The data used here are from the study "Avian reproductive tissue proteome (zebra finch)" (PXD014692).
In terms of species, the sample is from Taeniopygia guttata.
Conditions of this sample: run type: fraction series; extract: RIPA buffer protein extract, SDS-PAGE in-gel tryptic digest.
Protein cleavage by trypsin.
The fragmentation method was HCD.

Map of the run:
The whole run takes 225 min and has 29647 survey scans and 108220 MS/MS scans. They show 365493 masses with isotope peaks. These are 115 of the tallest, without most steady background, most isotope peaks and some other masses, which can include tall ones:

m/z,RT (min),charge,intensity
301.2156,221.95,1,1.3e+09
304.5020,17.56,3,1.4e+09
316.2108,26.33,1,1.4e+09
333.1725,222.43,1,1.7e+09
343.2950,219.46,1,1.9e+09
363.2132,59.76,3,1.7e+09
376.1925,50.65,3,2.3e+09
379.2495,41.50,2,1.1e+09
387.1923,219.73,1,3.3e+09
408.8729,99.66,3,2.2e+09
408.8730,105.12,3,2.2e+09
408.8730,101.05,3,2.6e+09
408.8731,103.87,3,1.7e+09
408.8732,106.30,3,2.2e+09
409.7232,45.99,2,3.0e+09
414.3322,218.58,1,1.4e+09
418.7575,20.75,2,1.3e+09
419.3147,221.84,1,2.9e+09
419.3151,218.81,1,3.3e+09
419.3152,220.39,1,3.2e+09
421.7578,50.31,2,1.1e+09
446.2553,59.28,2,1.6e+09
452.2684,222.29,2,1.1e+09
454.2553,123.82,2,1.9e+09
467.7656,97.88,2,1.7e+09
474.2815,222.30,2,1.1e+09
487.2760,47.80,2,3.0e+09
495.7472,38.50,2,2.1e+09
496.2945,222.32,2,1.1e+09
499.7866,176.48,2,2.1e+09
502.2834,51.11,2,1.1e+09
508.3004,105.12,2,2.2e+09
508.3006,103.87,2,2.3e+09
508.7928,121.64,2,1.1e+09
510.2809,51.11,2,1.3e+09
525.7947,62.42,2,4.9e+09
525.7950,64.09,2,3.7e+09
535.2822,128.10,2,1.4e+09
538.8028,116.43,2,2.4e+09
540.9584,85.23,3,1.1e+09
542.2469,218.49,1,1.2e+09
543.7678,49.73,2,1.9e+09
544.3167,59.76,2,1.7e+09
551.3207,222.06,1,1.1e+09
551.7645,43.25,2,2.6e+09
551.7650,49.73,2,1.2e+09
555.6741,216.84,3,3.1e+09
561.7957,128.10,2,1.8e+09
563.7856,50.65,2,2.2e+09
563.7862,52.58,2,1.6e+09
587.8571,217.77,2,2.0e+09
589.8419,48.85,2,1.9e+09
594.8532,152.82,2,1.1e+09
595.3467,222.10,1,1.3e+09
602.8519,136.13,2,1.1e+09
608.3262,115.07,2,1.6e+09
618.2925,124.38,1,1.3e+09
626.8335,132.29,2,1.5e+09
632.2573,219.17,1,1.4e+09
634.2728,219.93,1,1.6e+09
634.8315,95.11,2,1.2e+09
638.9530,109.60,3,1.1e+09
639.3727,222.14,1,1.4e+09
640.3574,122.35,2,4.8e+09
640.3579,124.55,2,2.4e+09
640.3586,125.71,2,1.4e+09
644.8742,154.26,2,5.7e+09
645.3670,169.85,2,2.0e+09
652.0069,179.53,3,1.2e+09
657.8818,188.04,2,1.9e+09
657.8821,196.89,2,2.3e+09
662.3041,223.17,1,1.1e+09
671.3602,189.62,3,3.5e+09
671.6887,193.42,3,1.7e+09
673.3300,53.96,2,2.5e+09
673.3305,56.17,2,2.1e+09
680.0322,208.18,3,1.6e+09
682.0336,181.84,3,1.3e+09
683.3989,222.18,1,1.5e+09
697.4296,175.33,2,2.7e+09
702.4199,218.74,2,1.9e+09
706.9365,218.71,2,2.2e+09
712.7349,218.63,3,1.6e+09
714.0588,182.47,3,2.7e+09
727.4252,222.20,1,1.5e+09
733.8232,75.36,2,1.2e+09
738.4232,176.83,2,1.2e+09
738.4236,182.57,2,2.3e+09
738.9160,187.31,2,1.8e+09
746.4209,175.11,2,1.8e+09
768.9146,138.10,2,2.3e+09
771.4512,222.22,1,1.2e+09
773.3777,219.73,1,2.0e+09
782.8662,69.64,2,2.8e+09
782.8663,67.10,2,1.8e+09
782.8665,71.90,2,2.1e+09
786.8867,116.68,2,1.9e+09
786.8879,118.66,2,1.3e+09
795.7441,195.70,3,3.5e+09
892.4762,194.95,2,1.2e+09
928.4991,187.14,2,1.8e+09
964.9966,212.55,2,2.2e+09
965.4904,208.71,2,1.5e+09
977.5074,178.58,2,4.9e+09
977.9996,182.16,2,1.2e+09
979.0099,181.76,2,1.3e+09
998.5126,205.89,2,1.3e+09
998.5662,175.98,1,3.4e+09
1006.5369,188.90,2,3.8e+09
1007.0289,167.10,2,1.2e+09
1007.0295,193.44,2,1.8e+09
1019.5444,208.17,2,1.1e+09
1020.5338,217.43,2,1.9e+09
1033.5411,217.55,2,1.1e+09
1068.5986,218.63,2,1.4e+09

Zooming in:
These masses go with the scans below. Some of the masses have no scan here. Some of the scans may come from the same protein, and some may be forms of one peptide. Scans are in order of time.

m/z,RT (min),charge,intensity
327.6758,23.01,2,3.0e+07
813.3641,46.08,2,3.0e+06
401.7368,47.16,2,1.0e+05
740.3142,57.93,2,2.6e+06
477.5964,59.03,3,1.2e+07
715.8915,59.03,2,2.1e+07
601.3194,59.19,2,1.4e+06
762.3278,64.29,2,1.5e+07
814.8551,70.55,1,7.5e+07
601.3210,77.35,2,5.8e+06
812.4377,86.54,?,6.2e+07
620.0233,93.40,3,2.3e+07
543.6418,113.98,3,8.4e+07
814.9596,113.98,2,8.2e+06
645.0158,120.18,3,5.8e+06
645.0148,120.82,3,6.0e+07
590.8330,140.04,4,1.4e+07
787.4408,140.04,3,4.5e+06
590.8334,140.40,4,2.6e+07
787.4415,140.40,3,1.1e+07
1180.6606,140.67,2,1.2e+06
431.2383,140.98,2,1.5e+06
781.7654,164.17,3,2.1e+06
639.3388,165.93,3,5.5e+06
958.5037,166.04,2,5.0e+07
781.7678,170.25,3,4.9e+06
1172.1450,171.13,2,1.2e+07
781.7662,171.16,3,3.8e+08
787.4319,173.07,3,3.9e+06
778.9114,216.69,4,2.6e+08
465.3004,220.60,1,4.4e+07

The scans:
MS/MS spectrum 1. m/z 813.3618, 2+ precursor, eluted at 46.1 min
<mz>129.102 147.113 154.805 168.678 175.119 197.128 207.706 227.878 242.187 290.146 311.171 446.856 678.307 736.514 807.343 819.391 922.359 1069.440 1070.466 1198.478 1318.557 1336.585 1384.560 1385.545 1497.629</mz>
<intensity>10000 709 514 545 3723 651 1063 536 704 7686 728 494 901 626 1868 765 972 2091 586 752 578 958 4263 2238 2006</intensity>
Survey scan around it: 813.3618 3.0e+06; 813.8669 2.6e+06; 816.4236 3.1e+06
Peak labels: y1 +R = 175.12, y2 +D = 290.15, y6 = 678.31, y7 +E = 807.34, y8 +D = 922.36, y9 +F = 1069.44, y10 +E = 1198.48, y12 +GE = 1384.56, y13 +L = 1497.63, b2 +KL = 242.19, b7 = 819.39, b12 = 1336.59, b12-H2O = 1318.56
Sequences that fit:
1. KLGEEFDETTADDR, 99%

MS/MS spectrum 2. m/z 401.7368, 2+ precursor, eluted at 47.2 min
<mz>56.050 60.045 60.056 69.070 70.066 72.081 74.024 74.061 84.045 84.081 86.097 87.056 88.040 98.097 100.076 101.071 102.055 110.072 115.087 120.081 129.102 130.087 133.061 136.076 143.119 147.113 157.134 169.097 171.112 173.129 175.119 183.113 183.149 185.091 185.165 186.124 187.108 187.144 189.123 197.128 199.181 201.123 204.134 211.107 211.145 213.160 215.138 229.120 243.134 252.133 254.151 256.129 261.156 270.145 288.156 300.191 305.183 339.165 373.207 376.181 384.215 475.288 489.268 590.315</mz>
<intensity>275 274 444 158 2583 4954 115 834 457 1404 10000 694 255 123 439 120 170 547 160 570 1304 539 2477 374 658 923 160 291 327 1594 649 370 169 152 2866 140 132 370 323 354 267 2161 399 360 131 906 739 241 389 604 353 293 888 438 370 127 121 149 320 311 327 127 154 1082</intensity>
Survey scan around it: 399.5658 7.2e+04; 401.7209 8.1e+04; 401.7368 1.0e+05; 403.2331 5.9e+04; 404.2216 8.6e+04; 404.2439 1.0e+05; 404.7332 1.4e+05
Peak labels: y1 +K = 147.11, y2 +G = 204.13, y3 +G = 261.16, y4 +D = 376.18, y5 +L = 489.27, y6 +T = 590.32, b2 +LV = 213.16, y1-H2O = 129.10, y1-NH3 = 130.09, y2-H2O = 186.12, y2-NH3 = 187.11, a2 = 185.17, VT-CO internal = 173.13, VT-H2O internal = 183.11, TL-CO internal = 187.14, TL-H2O internal = 197.13, VT internal = 201.12, TL internal = 215.14, LD internal = 229.12, Imm-V = 72.08, Imm-T = 74.06, Imm-K-NH3 = 84.08, Imm-L/I = 86.10, Imm-D = 88.04
Sequences that fit:
1. LVTLDGGK, 90%

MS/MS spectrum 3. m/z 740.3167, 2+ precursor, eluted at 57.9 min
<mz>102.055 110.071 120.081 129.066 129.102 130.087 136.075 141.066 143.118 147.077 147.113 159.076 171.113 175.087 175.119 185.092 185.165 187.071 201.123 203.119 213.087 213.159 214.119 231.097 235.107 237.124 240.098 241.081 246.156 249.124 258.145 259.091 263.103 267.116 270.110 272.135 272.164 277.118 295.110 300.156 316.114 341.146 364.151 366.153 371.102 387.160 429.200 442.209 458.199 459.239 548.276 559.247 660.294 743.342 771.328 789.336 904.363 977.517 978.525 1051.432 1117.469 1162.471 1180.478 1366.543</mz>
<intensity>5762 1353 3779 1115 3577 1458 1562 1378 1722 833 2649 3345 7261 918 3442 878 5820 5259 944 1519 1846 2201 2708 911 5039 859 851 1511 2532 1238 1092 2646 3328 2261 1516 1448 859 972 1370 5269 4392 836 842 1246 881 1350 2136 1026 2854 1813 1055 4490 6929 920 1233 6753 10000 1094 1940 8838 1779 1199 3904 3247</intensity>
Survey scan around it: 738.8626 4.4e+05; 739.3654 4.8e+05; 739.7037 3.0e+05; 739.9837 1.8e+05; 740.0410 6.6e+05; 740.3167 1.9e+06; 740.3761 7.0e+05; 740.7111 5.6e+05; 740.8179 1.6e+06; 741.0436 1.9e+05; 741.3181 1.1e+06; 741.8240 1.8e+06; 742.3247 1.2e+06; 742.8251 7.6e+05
Peak labels: y1 +R = 175.12, y2 +D[-18.0106] = 272.14, y3 +D = 387.16, y4 +A = 458.20, y5 +T = 559.25, y6 +T = 660.29, y7 +E = 789.34, y8 +D = 904.36, y9 +F = 1051.43, y10 +E = 1180.48, y12 +GE = 1366.54, b2 +LG = 171.11, b3 +E = 300.16, b4 +E = 429.20, y7-H2O = 771.33, y10-H2O = 1162.47, a2 = 143.12, GE-CO internal = 159.08, GE internal = 187.07, ET-H2O internal = 213.09, ET internal = 231.10, FD-CO internal = 235.11, EE-H2O internal = 241.08, EF-CO internal = 249.12, EE internal = 259.09, FD internal = 263.10, EF internal = 277.12, GEE internal = 316.11, Imm-E = 102.06, Imm-F = 120.08
Sequences that fit:
1. LGEEFDETTADD[-18.0106]R, 85%
2. none of these, 15%

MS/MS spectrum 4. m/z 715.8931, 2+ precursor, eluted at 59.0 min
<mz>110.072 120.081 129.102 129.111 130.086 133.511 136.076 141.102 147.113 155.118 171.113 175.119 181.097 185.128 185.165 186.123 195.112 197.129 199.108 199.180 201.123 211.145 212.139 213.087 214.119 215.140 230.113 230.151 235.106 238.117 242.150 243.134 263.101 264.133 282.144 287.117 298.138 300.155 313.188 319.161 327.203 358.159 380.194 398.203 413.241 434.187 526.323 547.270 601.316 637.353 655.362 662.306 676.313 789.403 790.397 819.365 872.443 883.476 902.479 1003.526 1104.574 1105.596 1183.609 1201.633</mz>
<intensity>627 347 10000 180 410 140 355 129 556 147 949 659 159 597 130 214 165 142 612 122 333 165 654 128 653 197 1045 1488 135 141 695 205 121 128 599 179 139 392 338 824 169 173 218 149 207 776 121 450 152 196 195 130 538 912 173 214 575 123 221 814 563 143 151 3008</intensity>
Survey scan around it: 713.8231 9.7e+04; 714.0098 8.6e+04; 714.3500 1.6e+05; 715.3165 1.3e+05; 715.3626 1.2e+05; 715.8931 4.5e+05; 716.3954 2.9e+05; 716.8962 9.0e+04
Peak labels: y1 +K = 147.11, y3 +GD = 319.16, y4 +D = 434.19, y5 +L = 547.27, y6 +E = 676.31, y7 +I = 789.40, y8 +I = 902.48, y9 +T = 1003.53, y10 +T = 1104.57, y11 +P = 1201.63, y11 2+ = 601.32, b2 +TK = 230.15, b3 +P = 327.20, y1-H2O = 129.10, y1-NH3 = 130.09, y11-H2O = 1183.61, b2-H2O = 212.14, PTT-H2O internal = 282.14, PTT internal = 300.16, ELD internal = 358.16, PTTI internal = 413.24, PTTII internal = 526.32, PTTIIE internal = 655.36
Sequences that fit:
1. TKPTTIIELDGDK, 99%

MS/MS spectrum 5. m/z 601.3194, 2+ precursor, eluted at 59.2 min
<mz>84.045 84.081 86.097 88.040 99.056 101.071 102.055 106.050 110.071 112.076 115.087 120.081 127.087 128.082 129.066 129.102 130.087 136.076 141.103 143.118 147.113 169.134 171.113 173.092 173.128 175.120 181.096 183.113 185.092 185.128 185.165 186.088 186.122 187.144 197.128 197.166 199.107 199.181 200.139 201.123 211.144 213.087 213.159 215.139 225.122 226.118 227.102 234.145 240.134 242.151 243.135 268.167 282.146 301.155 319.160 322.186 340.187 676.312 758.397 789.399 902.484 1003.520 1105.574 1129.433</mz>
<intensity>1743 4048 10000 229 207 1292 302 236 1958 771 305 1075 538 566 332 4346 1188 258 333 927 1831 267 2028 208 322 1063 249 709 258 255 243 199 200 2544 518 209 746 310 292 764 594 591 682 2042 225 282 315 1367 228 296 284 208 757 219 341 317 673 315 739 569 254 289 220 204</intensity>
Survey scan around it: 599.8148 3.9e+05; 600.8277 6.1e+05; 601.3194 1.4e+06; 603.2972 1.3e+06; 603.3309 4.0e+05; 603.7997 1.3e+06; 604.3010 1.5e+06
Compared with scan 4, this peptide measures about 229.15 Da lighter. Recurring here: that scan's y1, y3, y6, y7, y8 and y9.
Peak labels: y1 +K = 147.11, y3 +GD = 319.16, y6 +ELD = 676.31, y7 +I = 789.40, y8 +I = 902.48, y9 +T = 1003.52, b2 +PT = 199.11, y1-H2O = 129.10, y1-NH3 = 130.09, b2-H2O = 181.10, b3-H2O = 282.15, a2 = 171.11, Imm-E-H2O = 84.05, Imm-K-NH3 = 84.08, Imm-L/I = 86.10, Imm-D = 88.04, Imm-E = 102.06
Sequences that fit:
1. PTTIIELDGDK, 85%
2. none of these, 15%

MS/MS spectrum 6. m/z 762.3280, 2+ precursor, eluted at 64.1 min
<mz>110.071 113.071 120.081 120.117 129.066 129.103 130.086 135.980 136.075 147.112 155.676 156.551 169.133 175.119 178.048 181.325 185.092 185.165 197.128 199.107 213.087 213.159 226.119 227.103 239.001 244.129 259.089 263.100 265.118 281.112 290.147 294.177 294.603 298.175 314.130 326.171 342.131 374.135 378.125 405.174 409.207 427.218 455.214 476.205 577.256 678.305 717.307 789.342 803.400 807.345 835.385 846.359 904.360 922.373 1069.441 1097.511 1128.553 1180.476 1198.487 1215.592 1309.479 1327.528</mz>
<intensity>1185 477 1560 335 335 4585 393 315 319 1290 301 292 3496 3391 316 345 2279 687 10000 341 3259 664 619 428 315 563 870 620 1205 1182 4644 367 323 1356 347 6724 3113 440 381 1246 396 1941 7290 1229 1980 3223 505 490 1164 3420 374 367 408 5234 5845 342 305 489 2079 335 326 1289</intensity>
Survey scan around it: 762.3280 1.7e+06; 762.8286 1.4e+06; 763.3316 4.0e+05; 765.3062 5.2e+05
Relative to scan 1, this peptide measures about 102.07 Da lighter. The peaks in common include that scan's y1, y2, y6, y7, y8, y9 and y10. Shifted by that mass: scan 1's b7 to 717.31 (b6 here).
Peak labels: y1 +R = 175.12, y2 +D = 290.15, y3 +D = 405.17, y4 +A = 476.21, y5 +T = 577.26, y6 +T = 678.31, y7 +E = 807.35, y8 +D = 922.37, y9 +F = 1069.44, y10 +E = 1198.49, y11 +E = 1327.53, b2 +[+26.0157]-LG = 197.13, b3 +E = 326.17, b4 +E = 455.21, b6 +FD = 717.31, b7 +E = 846.36, y7-H2O = 789.34, y8-H2O = 904.36, y10-H2O = 1180.48, a2 = 169.13, a3 = 298.18, a4 = 427.22, FD internal = 263.10, Imm-F = 120.08
Sequences that fit:
1. [+26.0157]-LGEEFDETTADDR, 90%

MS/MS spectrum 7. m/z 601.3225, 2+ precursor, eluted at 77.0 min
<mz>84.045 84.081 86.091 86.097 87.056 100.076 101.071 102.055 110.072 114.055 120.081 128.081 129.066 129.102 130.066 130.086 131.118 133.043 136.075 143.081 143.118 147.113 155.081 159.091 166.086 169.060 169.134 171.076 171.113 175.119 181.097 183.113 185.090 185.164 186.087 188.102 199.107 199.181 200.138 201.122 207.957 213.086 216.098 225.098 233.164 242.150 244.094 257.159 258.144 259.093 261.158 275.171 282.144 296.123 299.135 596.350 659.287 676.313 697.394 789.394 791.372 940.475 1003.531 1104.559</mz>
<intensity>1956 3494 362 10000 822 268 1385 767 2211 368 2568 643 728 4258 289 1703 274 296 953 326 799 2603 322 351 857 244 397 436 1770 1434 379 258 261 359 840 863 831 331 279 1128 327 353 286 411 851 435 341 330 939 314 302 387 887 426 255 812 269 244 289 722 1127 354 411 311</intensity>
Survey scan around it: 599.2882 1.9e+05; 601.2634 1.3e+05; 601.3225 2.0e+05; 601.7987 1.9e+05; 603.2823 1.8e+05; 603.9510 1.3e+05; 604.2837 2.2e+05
The same precursor as scan 5, but 18 min later. The peaks in common include that scan's b2, y1, y6, y7 and y9.
Peak labels: y1 +K = 147.11, y6 = 676.31, y7 +I = 789.39, y9 +TI = 1003.53, y10 +T = 1104.56, b2 +PT = 199.11, y1-H2O = 129.10, y1-NH3 = 130.09, y6-NH3 = 659.29, b2-H2O = 181.10, b3-H2O = 282.14, a2 = 171.11, Imm-E-H2O = 84.05, Imm-K-NH3 = 84.08, Imm-L/I = 86.10, Imm-E = 102.06
Sequences that fit:
1. PTTIIELDGDK, 99%

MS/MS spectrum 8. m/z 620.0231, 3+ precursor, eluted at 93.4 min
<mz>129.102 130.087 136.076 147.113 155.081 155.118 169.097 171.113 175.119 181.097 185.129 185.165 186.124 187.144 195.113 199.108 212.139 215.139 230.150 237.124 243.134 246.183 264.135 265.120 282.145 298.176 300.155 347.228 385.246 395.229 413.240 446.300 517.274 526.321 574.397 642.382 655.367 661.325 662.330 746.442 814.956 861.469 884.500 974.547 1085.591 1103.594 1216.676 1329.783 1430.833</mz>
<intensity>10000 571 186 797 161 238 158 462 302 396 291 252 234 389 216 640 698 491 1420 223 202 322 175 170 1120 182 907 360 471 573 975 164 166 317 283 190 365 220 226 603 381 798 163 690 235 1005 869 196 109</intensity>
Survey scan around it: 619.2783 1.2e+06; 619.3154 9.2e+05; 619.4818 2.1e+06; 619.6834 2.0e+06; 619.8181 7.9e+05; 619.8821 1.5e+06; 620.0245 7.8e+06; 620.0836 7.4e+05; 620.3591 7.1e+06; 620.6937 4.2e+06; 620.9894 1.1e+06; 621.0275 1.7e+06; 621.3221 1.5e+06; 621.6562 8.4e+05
Compared with scan 4, this peptide measures about 427.28 Da heavier. The peaks in common include scan 4's b2 and y1. Moved by the same mass: scan 4's y3 to 746.44 (y7 here), y4 to 861.47 (y8 here), y5 to 974.55 (y9 here), y6 to 1103.59 (y10 here), y7 to 1216.68 (y11 here).
Peak labels: y1 +K = 147.11, y2 +V = 246.18, y3 +T = 347.23, y4 +V = 446.30, y5 +K = 574.40, y7 +GD = 746.44, y8 +D = 861.47, y9 +L = 974.55, y10 +E = 1103.59, y11 +I = 1216.68, y12 +I = 1329.78, y13 +T = 1430.83, y15 2+ +PT = 814.96, b2 +TK = 230.15, b6 = 642.38, b8 +IE = 884.50, y1-H2O = 129.10, y1-NH3 = 130.09, y4-NH3 2+ = 215.14, y10-H2O = 1085.59, b2-H2O = 212.14, PTT-H2O internal = 282.15, PTT internal = 300.16, PTTI internal = 413.24, PTTII internal = 526.32, PTTIIE internal = 655.37
Sequences that fit:
1. TKPTTIIELDGDKVTVK, 99%

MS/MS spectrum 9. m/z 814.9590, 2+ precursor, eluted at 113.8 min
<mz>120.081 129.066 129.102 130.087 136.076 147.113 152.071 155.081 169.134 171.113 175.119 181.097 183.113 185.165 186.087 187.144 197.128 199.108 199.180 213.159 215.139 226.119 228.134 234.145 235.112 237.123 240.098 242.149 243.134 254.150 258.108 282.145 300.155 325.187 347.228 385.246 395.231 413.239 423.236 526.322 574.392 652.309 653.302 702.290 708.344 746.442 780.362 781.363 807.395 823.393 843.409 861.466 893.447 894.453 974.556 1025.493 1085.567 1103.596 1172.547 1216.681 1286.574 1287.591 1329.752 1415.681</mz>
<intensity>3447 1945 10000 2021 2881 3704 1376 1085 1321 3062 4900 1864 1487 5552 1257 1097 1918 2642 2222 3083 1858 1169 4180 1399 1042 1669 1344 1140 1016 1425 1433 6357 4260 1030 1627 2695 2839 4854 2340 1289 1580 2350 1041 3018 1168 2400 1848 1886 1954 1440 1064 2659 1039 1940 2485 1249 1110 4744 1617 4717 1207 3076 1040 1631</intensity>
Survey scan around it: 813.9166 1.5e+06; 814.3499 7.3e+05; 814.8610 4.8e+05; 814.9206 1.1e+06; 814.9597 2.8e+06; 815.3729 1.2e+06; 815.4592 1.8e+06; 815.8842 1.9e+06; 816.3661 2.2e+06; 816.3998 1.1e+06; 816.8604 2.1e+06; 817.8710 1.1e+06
Compared with scan 8, the neutral mass is about 229.14 Da lighter. Recurring here: that scan's y1, y3, y5, y7, y8, y9, y10 and y11. Shifted by that mass: that scan's b6 to 413.24 (b4 here).
Peak labels: y1 +K = 147.11, y3 +TV = 347.23, y5 +KV = 574.39, y7 +GD = 746.44, y8 +D = 861.47, y9 +L = 974.56, y10 +E = 1103.60, y11 +I = 1216.68, y12 +I = 1329.75, b2 +PT = 199.11, b3 +T = 300.16, b4 +I = 413.24, b5 +I = 526.32, y1-H2O = 129.10, y1-NH3 = 130.09, b2-H2O = 181.10, b3-H2O = 282.15, b4-H2O = 395.23, a2 = 171.11, a4 = 385.25
Sequences that fit:
1. PTTIIELDGDKVTVK, 99%

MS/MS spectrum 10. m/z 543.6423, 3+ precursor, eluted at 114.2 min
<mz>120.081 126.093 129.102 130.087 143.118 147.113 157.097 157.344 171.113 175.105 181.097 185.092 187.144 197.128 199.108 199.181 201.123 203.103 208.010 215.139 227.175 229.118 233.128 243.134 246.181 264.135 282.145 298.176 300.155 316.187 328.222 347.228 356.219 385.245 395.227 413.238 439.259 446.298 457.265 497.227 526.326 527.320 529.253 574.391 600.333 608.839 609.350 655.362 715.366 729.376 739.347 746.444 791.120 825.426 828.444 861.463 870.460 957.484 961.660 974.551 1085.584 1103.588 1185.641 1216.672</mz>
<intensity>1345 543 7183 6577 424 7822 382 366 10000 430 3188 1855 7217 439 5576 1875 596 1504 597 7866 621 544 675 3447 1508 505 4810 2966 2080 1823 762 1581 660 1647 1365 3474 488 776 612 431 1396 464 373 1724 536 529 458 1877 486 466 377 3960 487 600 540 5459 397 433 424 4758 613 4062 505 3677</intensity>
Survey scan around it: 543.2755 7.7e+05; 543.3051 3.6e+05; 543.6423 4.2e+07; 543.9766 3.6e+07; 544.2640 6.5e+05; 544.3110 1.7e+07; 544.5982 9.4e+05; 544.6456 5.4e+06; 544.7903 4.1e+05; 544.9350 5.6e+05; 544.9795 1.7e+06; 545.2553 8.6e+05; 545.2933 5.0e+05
The same neutral mass as scan 9, at another charge and at about the same time. Shared peaks include scan 9's y1, y3, y5, y7, y8, y9, y10 and y11.
Peak labels: y1 +K = 147.11, y2 +V = 246.18, y3 +T = 347.23, y4 +V = 446.30, y5 +K = 574.39, y7 +GD = 746.44, y8 +D = 861.46, y9 +L = 974.55, y10 +E = 1103.59, y11 +I = 1216.67, y11 2+ = 608.84, b2 +PT = 199.11, b3 +T = 300.16, b4 +I = 413.24, b5 +I = 526.33, b6 +E = 655.36, y1-H2O = 129.10, y1-NH3 = 130.09, y4-NH3 2+ = 215.14, y10-H2O = 1085.58, y11-NH3 2+ = 600.33, b2-H2O = 181.10, b3-H2O = 282.15, b4-H2O = 395.23, a2 = 171.11, a4 = 385.25, TT-H2O internal = 185.09, II-CO internal = 199.18, VT internal = 201.12, TT internal = 203.10, II internal = 227.18, LD internal = 229.12, IE internal = 243.13, TTI-H2O internal = 298.18, TTI internal = 316.19, TII internal = 328.22, IIE internal = 356.22, TIIE internal = 457.27
Sequences that fit:
1. PTTIIELDGDKVTVK, 99%

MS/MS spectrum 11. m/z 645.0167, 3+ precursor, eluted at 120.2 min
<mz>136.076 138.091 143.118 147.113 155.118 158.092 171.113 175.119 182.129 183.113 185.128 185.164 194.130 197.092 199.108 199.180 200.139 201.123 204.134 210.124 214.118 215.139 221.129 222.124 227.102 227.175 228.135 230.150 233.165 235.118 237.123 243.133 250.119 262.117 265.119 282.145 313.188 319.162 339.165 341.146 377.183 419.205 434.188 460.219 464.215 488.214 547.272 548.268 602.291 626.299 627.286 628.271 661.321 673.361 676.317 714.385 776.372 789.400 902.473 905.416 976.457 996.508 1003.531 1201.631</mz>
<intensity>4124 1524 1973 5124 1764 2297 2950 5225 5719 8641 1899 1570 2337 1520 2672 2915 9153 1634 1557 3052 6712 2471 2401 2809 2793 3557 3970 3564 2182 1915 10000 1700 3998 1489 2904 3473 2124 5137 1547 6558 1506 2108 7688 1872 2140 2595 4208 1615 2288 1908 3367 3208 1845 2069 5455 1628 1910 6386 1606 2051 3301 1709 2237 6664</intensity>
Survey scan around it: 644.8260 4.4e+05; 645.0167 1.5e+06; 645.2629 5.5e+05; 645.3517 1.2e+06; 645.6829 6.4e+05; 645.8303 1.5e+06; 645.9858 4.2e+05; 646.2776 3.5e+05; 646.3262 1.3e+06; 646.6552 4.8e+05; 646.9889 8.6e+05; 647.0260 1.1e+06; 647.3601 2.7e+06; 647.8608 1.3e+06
Compared with scan 4, this peptide measures about 502.26 Da heavier. The peaks in common include that scan's y1, y3, y4, y5, y6, y7, y9 and y11.
Peak labels: y1 +K = 147.11, y3 +GD = 319.16, y4 +D = 434.19, y5 +L = 547.27, y6 +E = 676.32, y7 +I = 789.40, y9 +TI = 1003.53, y11 +PT = 1201.63, b2 +QV = 228.14, b2-H2O = 210.12, b3-NH3 = 282.15, b4-NH3 = 339.17, a2 = 200.14, AGFT internal = 377.18
Sequences that fit:
1. QVAGFTKPTTIIELDGDK, 99%

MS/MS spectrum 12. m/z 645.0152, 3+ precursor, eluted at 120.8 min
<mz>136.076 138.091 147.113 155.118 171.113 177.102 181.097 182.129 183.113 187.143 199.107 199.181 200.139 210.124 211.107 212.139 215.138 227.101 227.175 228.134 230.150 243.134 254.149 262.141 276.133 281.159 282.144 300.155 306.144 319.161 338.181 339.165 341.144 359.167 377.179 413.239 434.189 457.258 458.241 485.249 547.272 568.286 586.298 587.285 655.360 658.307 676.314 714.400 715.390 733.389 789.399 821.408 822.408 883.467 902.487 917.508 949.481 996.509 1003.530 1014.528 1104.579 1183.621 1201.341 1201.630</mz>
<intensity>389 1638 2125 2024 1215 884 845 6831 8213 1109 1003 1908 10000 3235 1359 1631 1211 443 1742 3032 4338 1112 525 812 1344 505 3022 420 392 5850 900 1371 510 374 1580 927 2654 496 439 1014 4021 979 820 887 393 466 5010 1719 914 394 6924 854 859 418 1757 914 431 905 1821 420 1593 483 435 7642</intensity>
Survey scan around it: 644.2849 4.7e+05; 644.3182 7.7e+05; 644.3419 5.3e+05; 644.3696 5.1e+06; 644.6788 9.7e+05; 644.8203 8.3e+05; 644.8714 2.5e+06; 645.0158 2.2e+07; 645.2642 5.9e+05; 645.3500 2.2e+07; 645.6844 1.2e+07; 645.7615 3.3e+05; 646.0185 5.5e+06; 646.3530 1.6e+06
The same precursor as scan 11. Recurring here: that scan's y1, y3, y4, y5, y6, y7, y9 and y11.
Peak labels: y1 +K = 147.11, y2 +D = 262.14, y3 +G = 319.16, y4 +D = 434.19, y5 +L = 547.27, y6 +E = 676.31, y7 +I = 789.40, y8 +I = 902.49, y9 +T = 1003.53, y10 +T = 1104.58, y11 +P = 1201.63, b2 +QV = 228.13, y6-H2O = 658.31, y11-H2O = 1183.62, b2-H2O = 210.12, b2-NH3 = 211.11, b3-H2O = 281.16, b3-NH3 = 282.14, b4-H2O = 338.18, b4-NH3 = 339.17, b5-H2O = 485.25, b6-H2O = 586.30, b6-NH3 = 587.29, b7-H2O = 714.40, b10-NH3 = 1014.53, a2 = 200.14, VA internal = 171.11, PT-H2O internal = 181.10, TI-CO internal = 187.14, PT internal = 199.11, II-CO internal = 199.18, TK-H2O internal = 212.14, TI internal = 215.14, II internal = 227.18, TK internal = 230.15, IE internal = 243.13, AGF internal = 276.13, PTT internal = 300.16, GFT internal = 306.14, AGFT internal = 377.18, PTTI internal = 413.24
Sequences that fit:
1. QVAGFTKPTTIIELDGDK, 99%

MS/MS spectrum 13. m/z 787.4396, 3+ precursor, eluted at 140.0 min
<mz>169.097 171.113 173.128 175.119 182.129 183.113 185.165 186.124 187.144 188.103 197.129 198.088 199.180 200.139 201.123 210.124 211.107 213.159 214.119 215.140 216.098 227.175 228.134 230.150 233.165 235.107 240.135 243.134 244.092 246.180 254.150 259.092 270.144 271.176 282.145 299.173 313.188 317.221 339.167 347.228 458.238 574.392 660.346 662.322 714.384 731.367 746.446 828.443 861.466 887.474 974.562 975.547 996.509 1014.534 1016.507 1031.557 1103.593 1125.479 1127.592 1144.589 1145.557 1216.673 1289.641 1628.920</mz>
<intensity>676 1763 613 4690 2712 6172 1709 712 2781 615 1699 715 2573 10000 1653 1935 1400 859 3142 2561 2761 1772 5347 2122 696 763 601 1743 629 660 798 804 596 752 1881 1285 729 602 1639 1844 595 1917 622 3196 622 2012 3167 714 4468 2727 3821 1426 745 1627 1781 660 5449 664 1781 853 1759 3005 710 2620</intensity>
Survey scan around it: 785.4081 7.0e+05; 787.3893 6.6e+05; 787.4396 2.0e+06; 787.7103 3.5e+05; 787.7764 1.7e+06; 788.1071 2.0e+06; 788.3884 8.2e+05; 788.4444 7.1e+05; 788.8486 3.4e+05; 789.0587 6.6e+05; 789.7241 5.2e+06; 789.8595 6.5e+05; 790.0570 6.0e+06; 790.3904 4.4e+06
Against scan 11, this peptide measures about 427.27 Da heavier. Shared peaks include scan 11's b2. Moved by the same mass: that scan's y1 to 574.39 (y5 here), y3 to 746.45 (y7 here), y4 to 861.47 (y8 here), y5 to 974.56 (y9 here), y6 to 1103.59 (y10 here).
Peak labels: y2 +VK = 246.18, y3 +T = 347.23, y5 +KV = 574.39, y7 +GD = 746.45, y8 +D = 861.47, y9 +L = 974.56, y10 +E = 1103.59, y11 +I = 1216.67, y15 = 1628.92, b2 +QV = 228.13, b3 +A = 299.17, b10 = 1031.56, y4-NH3 2+ = 215.14, b2-H2O = 210.12, b2-NH3 = 211.11, b3-NH3 = 282.15, b4-NH3 = 339.17, b7-H2O = 714.38, b10-NH3 = 1014.53, b11-NH3 = 1127.59, a2 = 200.14, a3 = 271.18, VA internal = 171.11, VT-CO internal = 173.13, VT-H2O internal = 183.11, II-CO internal = 199.18, VT internal = 201.12, II internal = 227.18, TK internal = 230.15, IE internal = 243.13
Sequences that fit:
1. QVAGFTKPTTIIELDGDKVTVK, 99%

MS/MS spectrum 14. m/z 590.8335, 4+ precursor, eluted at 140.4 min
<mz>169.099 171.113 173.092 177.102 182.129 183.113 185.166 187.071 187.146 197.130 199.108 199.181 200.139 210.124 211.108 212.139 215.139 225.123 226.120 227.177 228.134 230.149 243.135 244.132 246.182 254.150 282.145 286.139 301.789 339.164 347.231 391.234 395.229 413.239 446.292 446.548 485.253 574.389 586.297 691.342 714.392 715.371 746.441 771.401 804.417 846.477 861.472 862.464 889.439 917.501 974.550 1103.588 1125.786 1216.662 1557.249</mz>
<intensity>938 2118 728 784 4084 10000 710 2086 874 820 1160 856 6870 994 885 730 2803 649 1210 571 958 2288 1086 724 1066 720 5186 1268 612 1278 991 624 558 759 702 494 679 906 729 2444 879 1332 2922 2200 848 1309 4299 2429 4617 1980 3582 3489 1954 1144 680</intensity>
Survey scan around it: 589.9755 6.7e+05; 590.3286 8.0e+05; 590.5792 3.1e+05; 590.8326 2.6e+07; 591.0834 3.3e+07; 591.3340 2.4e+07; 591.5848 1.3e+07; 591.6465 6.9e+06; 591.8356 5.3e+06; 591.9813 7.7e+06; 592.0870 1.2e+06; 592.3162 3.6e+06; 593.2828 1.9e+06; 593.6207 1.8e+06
The same neutral mass as scan 13, in a different charge state and at about the same time. Recurring here: scan 13's y2, y3, y5, y7, y8, y9, y10 and y11.
Peak labels: y2 +VK = 246.18, y3 +T = 347.23, y4 +V = 446.29, y5 +K = 574.39, y7 +GD = 746.44, y8 +D = 861.47, y9 +L = 974.55, y10 +E = 1103.59, y11 +I = 1216.66, b2 +QV = 228.13, y4-NH3 2+ = 215.14, b2-H2O = 210.12, b2-NH3 = 211.11, b3-NH3 = 282.15, b4-NH3 = 339.16, b5-H2O = 485.25, b6-H2O = 586.30, b7-H2O = 714.39, b7-NH3 = 715.37, a2 = 200.14, VA internal = 171.11, PT internal = 199.11, II-CO internal = 199.18, TK-H2O internal = 212.14, IE-H2O internal = 225.12, II internal = 227.18, TK internal = 230.15, IE internal = 243.14, LDG internal = 286.14, PTTI internal = 413.24
Sequences that fit:
1. QVAGFTKPTTIIELDGDKVTVK, 90%

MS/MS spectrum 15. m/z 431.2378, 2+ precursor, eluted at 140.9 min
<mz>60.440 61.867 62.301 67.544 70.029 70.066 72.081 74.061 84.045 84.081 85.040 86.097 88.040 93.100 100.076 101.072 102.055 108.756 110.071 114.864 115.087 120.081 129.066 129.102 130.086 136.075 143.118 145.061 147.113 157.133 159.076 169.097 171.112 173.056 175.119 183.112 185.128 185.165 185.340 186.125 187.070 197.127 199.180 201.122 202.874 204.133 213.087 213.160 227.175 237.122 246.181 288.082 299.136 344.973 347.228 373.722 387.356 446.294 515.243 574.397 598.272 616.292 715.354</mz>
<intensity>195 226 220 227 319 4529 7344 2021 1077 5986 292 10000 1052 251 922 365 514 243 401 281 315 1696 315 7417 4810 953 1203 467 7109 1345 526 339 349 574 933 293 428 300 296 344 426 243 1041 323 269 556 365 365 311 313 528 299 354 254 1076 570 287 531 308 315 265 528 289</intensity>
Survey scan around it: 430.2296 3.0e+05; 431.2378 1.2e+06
Compared with scan 9, this peptide measures about 767.44 Da lighter. Recurring here: scan 9's y1, y3 and y5.
Peak labels: y1 +K = 147.11, y2 +V = 246.18, y3 +T = 347.23, y4 +V = 446.29, y5 +K = 574.40, y7 2+ +GD = 373.72, b2 +DG = 173.06, b3 +D = 288.08, b5 +KV = 515.24, b6 +T = 616.29, b7 +V = 715.35, y1-H2O = 129.10, y1-NH3 = 130.09, a1 = 88.04, a2 = 145.06, Imm-V = 72.08, Imm-T = 74.06, Imm-K-NH3 = 84.08
Sequences that fit:
1. DGDKVTVK, 99%

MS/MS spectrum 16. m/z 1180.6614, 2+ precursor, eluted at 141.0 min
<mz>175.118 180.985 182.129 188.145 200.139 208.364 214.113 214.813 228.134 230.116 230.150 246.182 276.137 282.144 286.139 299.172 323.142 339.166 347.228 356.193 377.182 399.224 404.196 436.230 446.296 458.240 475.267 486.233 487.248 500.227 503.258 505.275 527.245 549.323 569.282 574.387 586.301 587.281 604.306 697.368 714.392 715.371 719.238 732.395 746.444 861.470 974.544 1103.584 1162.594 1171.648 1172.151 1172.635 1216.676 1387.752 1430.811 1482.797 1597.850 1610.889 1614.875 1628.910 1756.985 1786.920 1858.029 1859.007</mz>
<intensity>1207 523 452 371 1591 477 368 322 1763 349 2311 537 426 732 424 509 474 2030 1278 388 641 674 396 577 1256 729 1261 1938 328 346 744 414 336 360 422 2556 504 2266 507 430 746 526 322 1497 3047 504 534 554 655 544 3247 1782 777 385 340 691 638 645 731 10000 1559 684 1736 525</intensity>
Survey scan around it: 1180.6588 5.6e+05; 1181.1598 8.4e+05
Same neutral mass as scan 14, at another charge. The peaks in common include that scan's y3, y4, y5, y7, y8, y9, y10 and y11.
Peak labels: y2 +VK = 246.18, y3 +T = 347.23, y4 +V = 446.30, y5 +K = 574.39, y7 +GD = 746.44, y8 +D = 861.47, y9 +L = 974.54, y10 +E = 1103.58, y11 +I = 1216.68, y13 +TI = 1430.81, y15 +PT = 1628.91, y16 +K = 1756.99, y17 +T = 1858.03, b2 +QV = 228.13, b3 +A = 299.17, b4 +G = 356.19, b5 +F = 503.26, b6 +T = 604.31, b7 +K = 732.40, b15 = 1614.88, b17 +GD = 1786.92, y15-H2O = 1610.89, b3-NH3 = 282.14, b4-NH3 = 339.17, b5-NH3 = 486.23, b6-H2O = 586.30, b6-NH3 = 587.28, b7-H2O = 714.39, b7-NH3 = 715.37, b14-NH3 = 1482.80, b15-NH3 = 1597.85, a2 = 200.14, a5 = 475.27, precursor-H2O 2+ = 1171.65, precursor-NH3 2+ = 1172.15, TK internal = 230.15, LDG internal = 286.14, AGFT internal = 377.18
Sequences that fit:
1. QVAGFTKPTTIIELDGDKVTVK, 99%

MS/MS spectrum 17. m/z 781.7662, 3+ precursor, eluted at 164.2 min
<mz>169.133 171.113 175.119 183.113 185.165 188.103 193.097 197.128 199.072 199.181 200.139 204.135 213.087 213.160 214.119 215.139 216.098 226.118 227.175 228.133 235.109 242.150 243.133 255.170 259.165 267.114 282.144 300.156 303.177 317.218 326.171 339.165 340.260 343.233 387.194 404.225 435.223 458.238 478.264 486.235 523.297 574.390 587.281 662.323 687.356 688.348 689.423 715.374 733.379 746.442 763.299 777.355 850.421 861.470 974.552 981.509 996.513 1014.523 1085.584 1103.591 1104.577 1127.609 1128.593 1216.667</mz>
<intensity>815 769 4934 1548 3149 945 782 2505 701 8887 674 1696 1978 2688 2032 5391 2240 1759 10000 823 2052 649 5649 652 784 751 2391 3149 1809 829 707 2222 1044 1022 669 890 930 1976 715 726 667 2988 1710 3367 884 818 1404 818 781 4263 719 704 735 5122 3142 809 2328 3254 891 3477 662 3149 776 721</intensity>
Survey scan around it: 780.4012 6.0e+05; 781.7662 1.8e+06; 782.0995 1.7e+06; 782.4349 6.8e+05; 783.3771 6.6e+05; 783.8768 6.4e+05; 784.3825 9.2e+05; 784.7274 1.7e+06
Relative to scan 13, this peptide measures about 17.02 Da lighter. Recurring here: that scan's y5, y7, y8, y9, y10 and y11. Moved by the same mass: scan 13's b10 to 1014.52.
Peak labels: y5 = 574.39, y6 +D = 689.42, y7 +G = 746.44, y8 +D = 861.47, y9 +L = 974.55, y10 +E = 1103.59, y11 +I = 1216.67, b3 +[-17.0265]-QVA = 282.14, b4 +G = 339.17, b5 +F = 486.24, b6 +T = 587.28, b7 +K = 715.37, b10 +PTT = 1014.52, b11 +I = 1127.61, y4-NH3 2+ = 215.14, y10-H2O = 1085.58, b2-H2O = 193.10, b10-H2O = 996.51, a2 = 183.11, a5 = 458.24, VAG internal = 228.13, PTT internal = 300.16
Sequences that fit:
1. [-17.0265]-QVAGFTKPTTIIELDGDKVTVK, 99%

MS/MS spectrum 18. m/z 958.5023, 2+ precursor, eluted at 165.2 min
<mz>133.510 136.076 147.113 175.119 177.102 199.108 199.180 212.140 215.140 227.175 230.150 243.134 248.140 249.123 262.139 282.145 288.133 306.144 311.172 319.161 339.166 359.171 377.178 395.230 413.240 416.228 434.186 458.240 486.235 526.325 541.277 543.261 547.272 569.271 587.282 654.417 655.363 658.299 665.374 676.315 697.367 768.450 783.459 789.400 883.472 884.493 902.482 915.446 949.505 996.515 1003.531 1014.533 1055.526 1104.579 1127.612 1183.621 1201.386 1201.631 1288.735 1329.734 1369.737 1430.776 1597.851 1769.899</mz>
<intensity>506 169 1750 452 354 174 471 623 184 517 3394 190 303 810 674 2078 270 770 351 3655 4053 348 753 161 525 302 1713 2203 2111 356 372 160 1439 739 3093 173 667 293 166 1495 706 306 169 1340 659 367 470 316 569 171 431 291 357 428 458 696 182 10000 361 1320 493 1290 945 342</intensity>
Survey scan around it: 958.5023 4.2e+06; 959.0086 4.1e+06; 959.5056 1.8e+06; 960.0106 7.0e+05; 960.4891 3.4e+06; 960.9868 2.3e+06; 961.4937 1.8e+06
Relative to scan 12, the neutral mass is about 17.03 Da lighter. The peaks in common include scan 12's y4, y5, y6, y7, y8, y9, y10 and y11.
Peak labels: y1 +K = 147.11, y2 +D = 262.14, y3 +G = 319.16, y4 +D = 434.19, y5 +L = 547.27, y6 +E = 676.32, y7 +I = 789.40, y8 +I = 902.48, y9 +T = 1003.53, y10 +T = 1104.58, y11 +P = 1201.63, y12 +K = 1329.73, y13 +T = 1430.78, b3 +[-17.0265]-QVA = 282.15, b4 +G = 339.17, b5 +F = 486.24, b6 +T = 587.28, b10 = 1014.53, b11 +I = 1127.61, b13 +IE = 1369.74, b15 +LD = 1597.85, b17 +GD = 1769.90, y6-H2O = 658.30, y11-H2O = 1183.62, b6-H2O = 569.27, b7-H2O = 697.37, b10-H2O = 996.52, a4 = 311.17, a5 = 458.24, precursor-H2O 2+ = 949.51, PT internal = 199.11, II-CO internal = 199.18, TK-H2O internal = 212.14, TI internal = 215.14, II internal = 227.18, TK internal = 230.15, IE internal = 243.13, FT internal = 249.12, GFT-H2O internal = 288.13, GFT internal = 306.14, PTTI internal = 413.24, PTTII internal = 526.33, PTTIIE internal = 655.36
Sequences that fit:
1. [-17.0265]-QVAGFTKPTTIIELDGDK, 99%

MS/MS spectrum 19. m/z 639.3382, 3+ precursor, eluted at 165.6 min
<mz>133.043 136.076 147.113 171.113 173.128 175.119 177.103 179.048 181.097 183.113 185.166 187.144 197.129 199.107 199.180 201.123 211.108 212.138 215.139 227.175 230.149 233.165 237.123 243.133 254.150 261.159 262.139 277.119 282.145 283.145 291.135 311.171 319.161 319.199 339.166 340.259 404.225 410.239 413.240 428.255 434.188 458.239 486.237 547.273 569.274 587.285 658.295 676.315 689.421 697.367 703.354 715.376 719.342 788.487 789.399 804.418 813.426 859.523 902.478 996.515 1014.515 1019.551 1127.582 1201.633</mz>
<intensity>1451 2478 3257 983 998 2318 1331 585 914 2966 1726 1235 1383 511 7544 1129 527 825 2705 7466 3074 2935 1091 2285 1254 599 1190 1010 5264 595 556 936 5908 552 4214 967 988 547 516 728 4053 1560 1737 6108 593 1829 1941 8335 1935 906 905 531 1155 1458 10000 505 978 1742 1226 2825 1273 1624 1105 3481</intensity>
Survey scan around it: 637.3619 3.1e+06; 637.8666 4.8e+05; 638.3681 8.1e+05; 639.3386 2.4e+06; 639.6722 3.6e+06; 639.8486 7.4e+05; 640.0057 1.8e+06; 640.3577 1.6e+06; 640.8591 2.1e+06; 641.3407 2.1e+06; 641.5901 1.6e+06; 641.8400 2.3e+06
The same neutral mass as scan 18, in a different charge state and at about the same time. Recurring here: that scan's y2, y3, y4, y5, y6, y7, y8 and y11.
Peak labels: y1 +K = 147.11, y2 +D = 262.14, y3 +G = 319.16, y4 +D = 434.19, y5 +L = 547.27, y6 +E = 676.32, y7 +I = 789.40, y8 +I = 902.48, y11 +PTT = 1201.63, b2 +[-17.0265]-QV = 211.11, b3 +A = 282.15, b4 +G = 339.17, b5 +F = 486.24, b6 +T = 587.29, b7 +K = 715.38, b6-H2O = 569.27, b7-H2O = 697.37, b10-H2O = 996.52, a2 = 183.11, a3 = 254.15, a4 = 311.17, a5 = 458.24, VA internal = 171.11, PT-H2O internal = 181.10, TI-CO internal = 187.14, TI-H2O internal = 197.13, PT internal = 199.11, II-CO internal = 199.18, TK-H2O internal = 212.14, TI internal = 215.14, II internal = 227.18, TK internal = 230.15, IE internal = 243.13, PTTI internal = 413.24
Sequences that fit:
1. [-17.0265]-QVAGFTKPTTIIELDGDK, 99%

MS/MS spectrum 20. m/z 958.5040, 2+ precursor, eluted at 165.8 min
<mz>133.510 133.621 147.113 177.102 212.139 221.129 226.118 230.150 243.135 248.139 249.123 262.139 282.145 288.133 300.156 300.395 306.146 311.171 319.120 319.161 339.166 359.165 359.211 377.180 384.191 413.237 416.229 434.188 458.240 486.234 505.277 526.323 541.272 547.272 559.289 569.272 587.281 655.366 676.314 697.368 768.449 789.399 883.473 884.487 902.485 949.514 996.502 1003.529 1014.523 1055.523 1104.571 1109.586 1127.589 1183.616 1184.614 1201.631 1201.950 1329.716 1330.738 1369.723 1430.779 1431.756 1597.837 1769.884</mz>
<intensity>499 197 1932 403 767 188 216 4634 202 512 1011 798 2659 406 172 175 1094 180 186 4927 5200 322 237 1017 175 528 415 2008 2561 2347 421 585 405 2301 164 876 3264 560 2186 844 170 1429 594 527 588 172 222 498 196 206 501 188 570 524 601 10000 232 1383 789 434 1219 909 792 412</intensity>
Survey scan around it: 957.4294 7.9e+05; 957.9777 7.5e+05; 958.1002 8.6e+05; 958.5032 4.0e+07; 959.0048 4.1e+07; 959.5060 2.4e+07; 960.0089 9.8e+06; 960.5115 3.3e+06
Same neutral mass as scan 19, in a different charge state and at about the same time. The peaks in common include that scan's y2, y3, y4, y5, y6, y7, y8 and y11.
Peak labels: y1 +K = 147.11, y2 +D = 262.14, y3 +G = 319.16, y4 +D = 434.19, y5 +L = 547.27, y6 +E = 676.31, y7 +I = 789.40, y8 +I = 902.49, y9 +T = 1003.53, y10 +T = 1104.57, y11 +P = 1201.63, y12 +K = 1329.72, y13 +T = 1430.78, b3 +[-17.0265]-QVA = 282.15, b4 +G = 339.17, b5 +F = 486.23, b6 +T = 587.28, b10 = 1014.52, b13 +IIE = 1369.72, b15 +LD = 1597.84, b17 +GD = 1769.88, y11-H2O = 1183.62, y11-NH3 = 1184.61, b6-H2O = 569.27, b7-H2O = 697.37, a4 = 311.17, a5 = 458.24, a6 = 559.29, TK-H2O internal = 212.14, FT-CO internal = 221.13, TK internal = 230.15, IE internal = 243.14, FT internal = 249.12, GFT-H2O internal = 288.13, PTT internal = 300.16, GFT internal = 306.15, AGFT internal = 377.18, PTTI internal = 413.24, PTTII internal = 526.32, PTTIIE internal = 655.37
Sequences that fit:
1. [-17.0265]-QVAGFTKPTTIIELDGDK, 99%

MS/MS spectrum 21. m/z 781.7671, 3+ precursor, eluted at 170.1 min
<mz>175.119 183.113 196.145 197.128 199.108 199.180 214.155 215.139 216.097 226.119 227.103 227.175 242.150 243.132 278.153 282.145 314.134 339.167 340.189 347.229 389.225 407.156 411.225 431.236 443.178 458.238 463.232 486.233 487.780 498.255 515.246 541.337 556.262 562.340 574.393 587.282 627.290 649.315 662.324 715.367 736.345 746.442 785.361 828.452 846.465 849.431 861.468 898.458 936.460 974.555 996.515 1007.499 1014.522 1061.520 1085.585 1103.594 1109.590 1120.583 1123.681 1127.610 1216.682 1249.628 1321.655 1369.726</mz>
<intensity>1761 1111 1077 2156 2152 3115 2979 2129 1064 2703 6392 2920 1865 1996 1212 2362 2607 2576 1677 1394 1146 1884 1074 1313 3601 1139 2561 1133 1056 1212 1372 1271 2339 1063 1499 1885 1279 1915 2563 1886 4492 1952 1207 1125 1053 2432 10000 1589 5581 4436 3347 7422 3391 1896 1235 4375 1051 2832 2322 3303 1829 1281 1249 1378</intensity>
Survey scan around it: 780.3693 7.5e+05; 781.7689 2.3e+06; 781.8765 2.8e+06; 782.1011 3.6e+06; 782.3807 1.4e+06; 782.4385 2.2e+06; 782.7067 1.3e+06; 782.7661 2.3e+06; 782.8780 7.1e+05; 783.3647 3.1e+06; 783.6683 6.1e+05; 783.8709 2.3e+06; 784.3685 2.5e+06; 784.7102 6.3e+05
Same precursor as scan 17, but 6 min later. Shared peaks include scan 17's b10, b11, y5, y7, y8, y9, y10 and y11.
Peak labels: y3 +TVK = 347.23, y5 +KV = 574.39, y7 +GD = 746.44, y8 +D = 861.47, y8 2+ = 431.24, y9 +L = 974.56, y9 2+ = 487.78, y10 +E = 1103.59, y11 +I = 1216.68, b3 +[-17.0265]-QVA = 282.15, b4 +G = 339.17, b5 +F = 486.23, b6 +T = 587.28, b10 = 1014.52, b11 +I = 1127.61, b13 +IE = 1369.73, y4-NH3 2+ = 215.14, y10-H2O = 1085.59, b10-H2O = 996.52, b11-H2O = 1109.59, a2 = 183.11, a5 = 458.24
Sequences that fit:
1. [-17.0265]-QVAGFTKPTTIIELDGDKVTVK, 99%

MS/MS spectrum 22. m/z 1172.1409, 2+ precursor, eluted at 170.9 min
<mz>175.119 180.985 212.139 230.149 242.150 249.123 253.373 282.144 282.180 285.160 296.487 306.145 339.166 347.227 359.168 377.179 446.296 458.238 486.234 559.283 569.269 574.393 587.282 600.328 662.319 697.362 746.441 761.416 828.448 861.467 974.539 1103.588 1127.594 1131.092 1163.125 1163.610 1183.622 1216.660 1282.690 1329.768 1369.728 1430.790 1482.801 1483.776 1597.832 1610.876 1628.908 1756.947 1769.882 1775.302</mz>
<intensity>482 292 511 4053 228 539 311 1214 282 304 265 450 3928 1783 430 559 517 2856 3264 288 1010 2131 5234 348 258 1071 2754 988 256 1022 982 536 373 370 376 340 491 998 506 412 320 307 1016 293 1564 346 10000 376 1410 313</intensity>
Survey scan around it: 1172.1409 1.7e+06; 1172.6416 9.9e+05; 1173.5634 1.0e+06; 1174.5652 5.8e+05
Same neutral mass as scan 17, in a different charge state, but 7 min later. Shared peaks include scan 17's b6, b11, y5, y7, y8, y9, y10 and y11.
Peak labels: y3 +TVK = 347.23, y4 +V = 446.30, y5 +K = 574.39, y7 +GD = 746.44, y8 +D = 861.47, y9 +L = 974.54, y10 +E = 1103.59, y11 +I = 1216.66, y12 +I = 1329.77, y13 +T = 1430.79, y15 +PT = 1628.91, b3 +[-17.0265]-QVA = 282.14, b4 +G = 339.17, b5 +F = 486.23, b6 +T = 587.28, b11 = 1127.59, b13 +IE = 1369.73, b14 +L = 1482.80, b15 +D = 1597.83, b17 +GD = 1769.88, y11-NH3 2+ = 600.33, y15-H2O = 1610.88, b6-H2O = 569.27, b7-H2O = 697.36, a5 = 458.24, a6 = 559.28, precursor-H2O 2+ = 1163.13, precursor-NH3 2+ = 1163.61, TK-H2O internal = 212.14, TK internal = 230.15, FT internal = 249.12, GFT internal = 306.15, AGFT internal = 377.18
Sequences that fit:
1. [-17.0265]-QVAGFTKPTTIIELDGDKVTVK, 99%

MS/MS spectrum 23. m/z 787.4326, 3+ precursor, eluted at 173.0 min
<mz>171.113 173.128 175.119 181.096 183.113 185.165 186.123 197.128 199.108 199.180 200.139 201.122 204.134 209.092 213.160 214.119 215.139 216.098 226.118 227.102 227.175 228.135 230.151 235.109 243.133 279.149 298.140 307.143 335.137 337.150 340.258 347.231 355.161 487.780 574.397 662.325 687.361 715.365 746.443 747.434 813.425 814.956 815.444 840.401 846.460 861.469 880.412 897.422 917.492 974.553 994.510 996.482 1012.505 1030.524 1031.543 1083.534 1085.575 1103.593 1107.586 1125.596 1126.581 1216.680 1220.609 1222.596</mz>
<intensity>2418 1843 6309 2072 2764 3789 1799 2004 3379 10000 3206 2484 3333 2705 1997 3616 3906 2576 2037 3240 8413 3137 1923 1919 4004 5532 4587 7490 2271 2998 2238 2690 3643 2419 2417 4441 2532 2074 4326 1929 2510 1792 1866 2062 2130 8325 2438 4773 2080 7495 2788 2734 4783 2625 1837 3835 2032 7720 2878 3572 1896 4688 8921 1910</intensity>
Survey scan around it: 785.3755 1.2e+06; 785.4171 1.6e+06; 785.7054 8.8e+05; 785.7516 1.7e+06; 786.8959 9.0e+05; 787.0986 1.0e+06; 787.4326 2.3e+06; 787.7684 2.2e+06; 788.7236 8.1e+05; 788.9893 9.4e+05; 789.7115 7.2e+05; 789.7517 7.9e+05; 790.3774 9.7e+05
The same precursor as scan 13, but 33 min later. Shared peaks include that scan's b10, y3, y5, y7, y8, y9, y10 and y11.
Peak labels: y3 +TVK = 347.23, y5 +KV = 574.40, y7 +GD = 746.44, y8 +D = 861.47, y9 +L = 974.55, y9 2+ = 487.78, y10 +E = 1103.59, y11 +I = 1216.68, y15 2+ = 814.96, b2 +QV = 228.14, b10 = 1031.54, y4-NH3 2+ = 215.14, y10-H2O = 1085.58, a2 = 200.14
Sequences that fit:
1. QVAGFTKPTTIIELDGDKVTVK, 90%

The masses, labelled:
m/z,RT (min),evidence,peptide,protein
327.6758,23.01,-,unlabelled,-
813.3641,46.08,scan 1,KLGEEFDETTADDR,Putative fatty acid-binding protein (B5FX90)
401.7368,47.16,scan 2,LVTLDGGK,Putative fatty acid-binding protein (B5FX90)
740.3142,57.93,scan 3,LGEEFDETTADD[-18.0106]R,Putative fatty acid-binding protein (B5FX90)
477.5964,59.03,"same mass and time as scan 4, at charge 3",TKPTTIIELDGDK,Putative fatty acid-binding protein (B5FX90)
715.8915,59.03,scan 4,TKPTTIIELDGDK,Putative fatty acid-binding protein (B5FX90)
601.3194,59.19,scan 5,PTTIIELDGDK,Putative fatty acid-binding protein (B5FX90)
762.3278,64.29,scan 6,[+26.0157]-LGEEFDETTADDR,Putative fatty acid-binding protein (B5FX90)
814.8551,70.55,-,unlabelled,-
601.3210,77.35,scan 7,PTTIIELDGDK,Putative fatty acid-binding protein (B5FX90)
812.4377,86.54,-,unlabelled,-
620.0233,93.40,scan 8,TKPTTIIELDGDKVTVK,Putative fatty acid-binding protein (B5FX90)
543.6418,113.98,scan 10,PTTIIELDGDKVTVK,Putative fatty acid-binding protein (B5FX90)
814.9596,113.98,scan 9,PTTIIELDGDKVTVK,Putative fatty acid-binding protein (B5FX90)
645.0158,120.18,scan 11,QVAGFTKPTTIIELDGDK,Putative fatty acid-binding protein (B5FX90)
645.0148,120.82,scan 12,QVAGFTKPTTIIELDGDK,Putative fatty acid-binding protein (B5FX90)
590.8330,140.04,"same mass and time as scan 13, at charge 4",QVAGFTKPTTIIELDGDKVTVK,Putative fatty acid-binding protein (B5FX90)
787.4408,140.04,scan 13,QVAGFTKPTTIIELDGDKVTVK,Putative fatty acid-binding protein (B5FX90)
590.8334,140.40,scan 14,QVAGFTKPTTIIELDGDKVTVK,Putative fatty acid-binding protein (B5FX90)
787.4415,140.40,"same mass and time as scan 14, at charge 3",QVAGFTKPTTIIELDGDKVTVK,Putative fatty acid-binding protein (B5FX90)
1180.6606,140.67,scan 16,QVAGFTKPTTIIELDGDKVTVK,Putative fatty acid-binding protein (B5FX90)
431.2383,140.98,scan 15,DGDKVTVK,Putative fatty acid-binding protein (B5FX90)
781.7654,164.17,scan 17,[-17.0265]-QVAGFTKPTTIIELDGDKVTVK,Putative fatty acid-binding protein (B5FX90)
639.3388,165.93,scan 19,[-17.0265]-QVAGFTKPTTIIELDGDK,Putative fatty acid-binding protein (B5FX90)
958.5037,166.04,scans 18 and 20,[-17.0265]-QVAGFTKPTTIIELDGDK,Putative fatty acid-binding protein (B5FX90)
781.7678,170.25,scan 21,[-17.0265]-QVAGFTKPTTIIELDGDKVTVK,Putative fatty acid-binding protein (B5FX90)
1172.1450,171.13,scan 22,[-17.0265]-QVAGFTKPTTIIELDGDKVTVK,Putative fatty acid-binding protein (B5FX90)
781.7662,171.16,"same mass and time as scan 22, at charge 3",[-17.0265]-QVAGFTKPTTIIELDGDKVTVK,Putative fatty acid-binding protein (B5FX90)
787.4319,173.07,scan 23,QVAGFTKPTTIIELDGDKVTVK,Putative fatty acid-binding protein (B5FX90)
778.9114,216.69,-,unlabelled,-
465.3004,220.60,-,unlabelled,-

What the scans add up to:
- Scans 1, 2, 3, 4, 5, 6, 7, 8, 9, 10, 11, 12, 13, 14, 15, 16, 17, 18, 19, 20, 21, 22 and 23: 10 peptides of Putative fatty acid-binding protein (B5FX90). These scans cover residues 32-53, 66-79 and 84-91 of its 133 residues.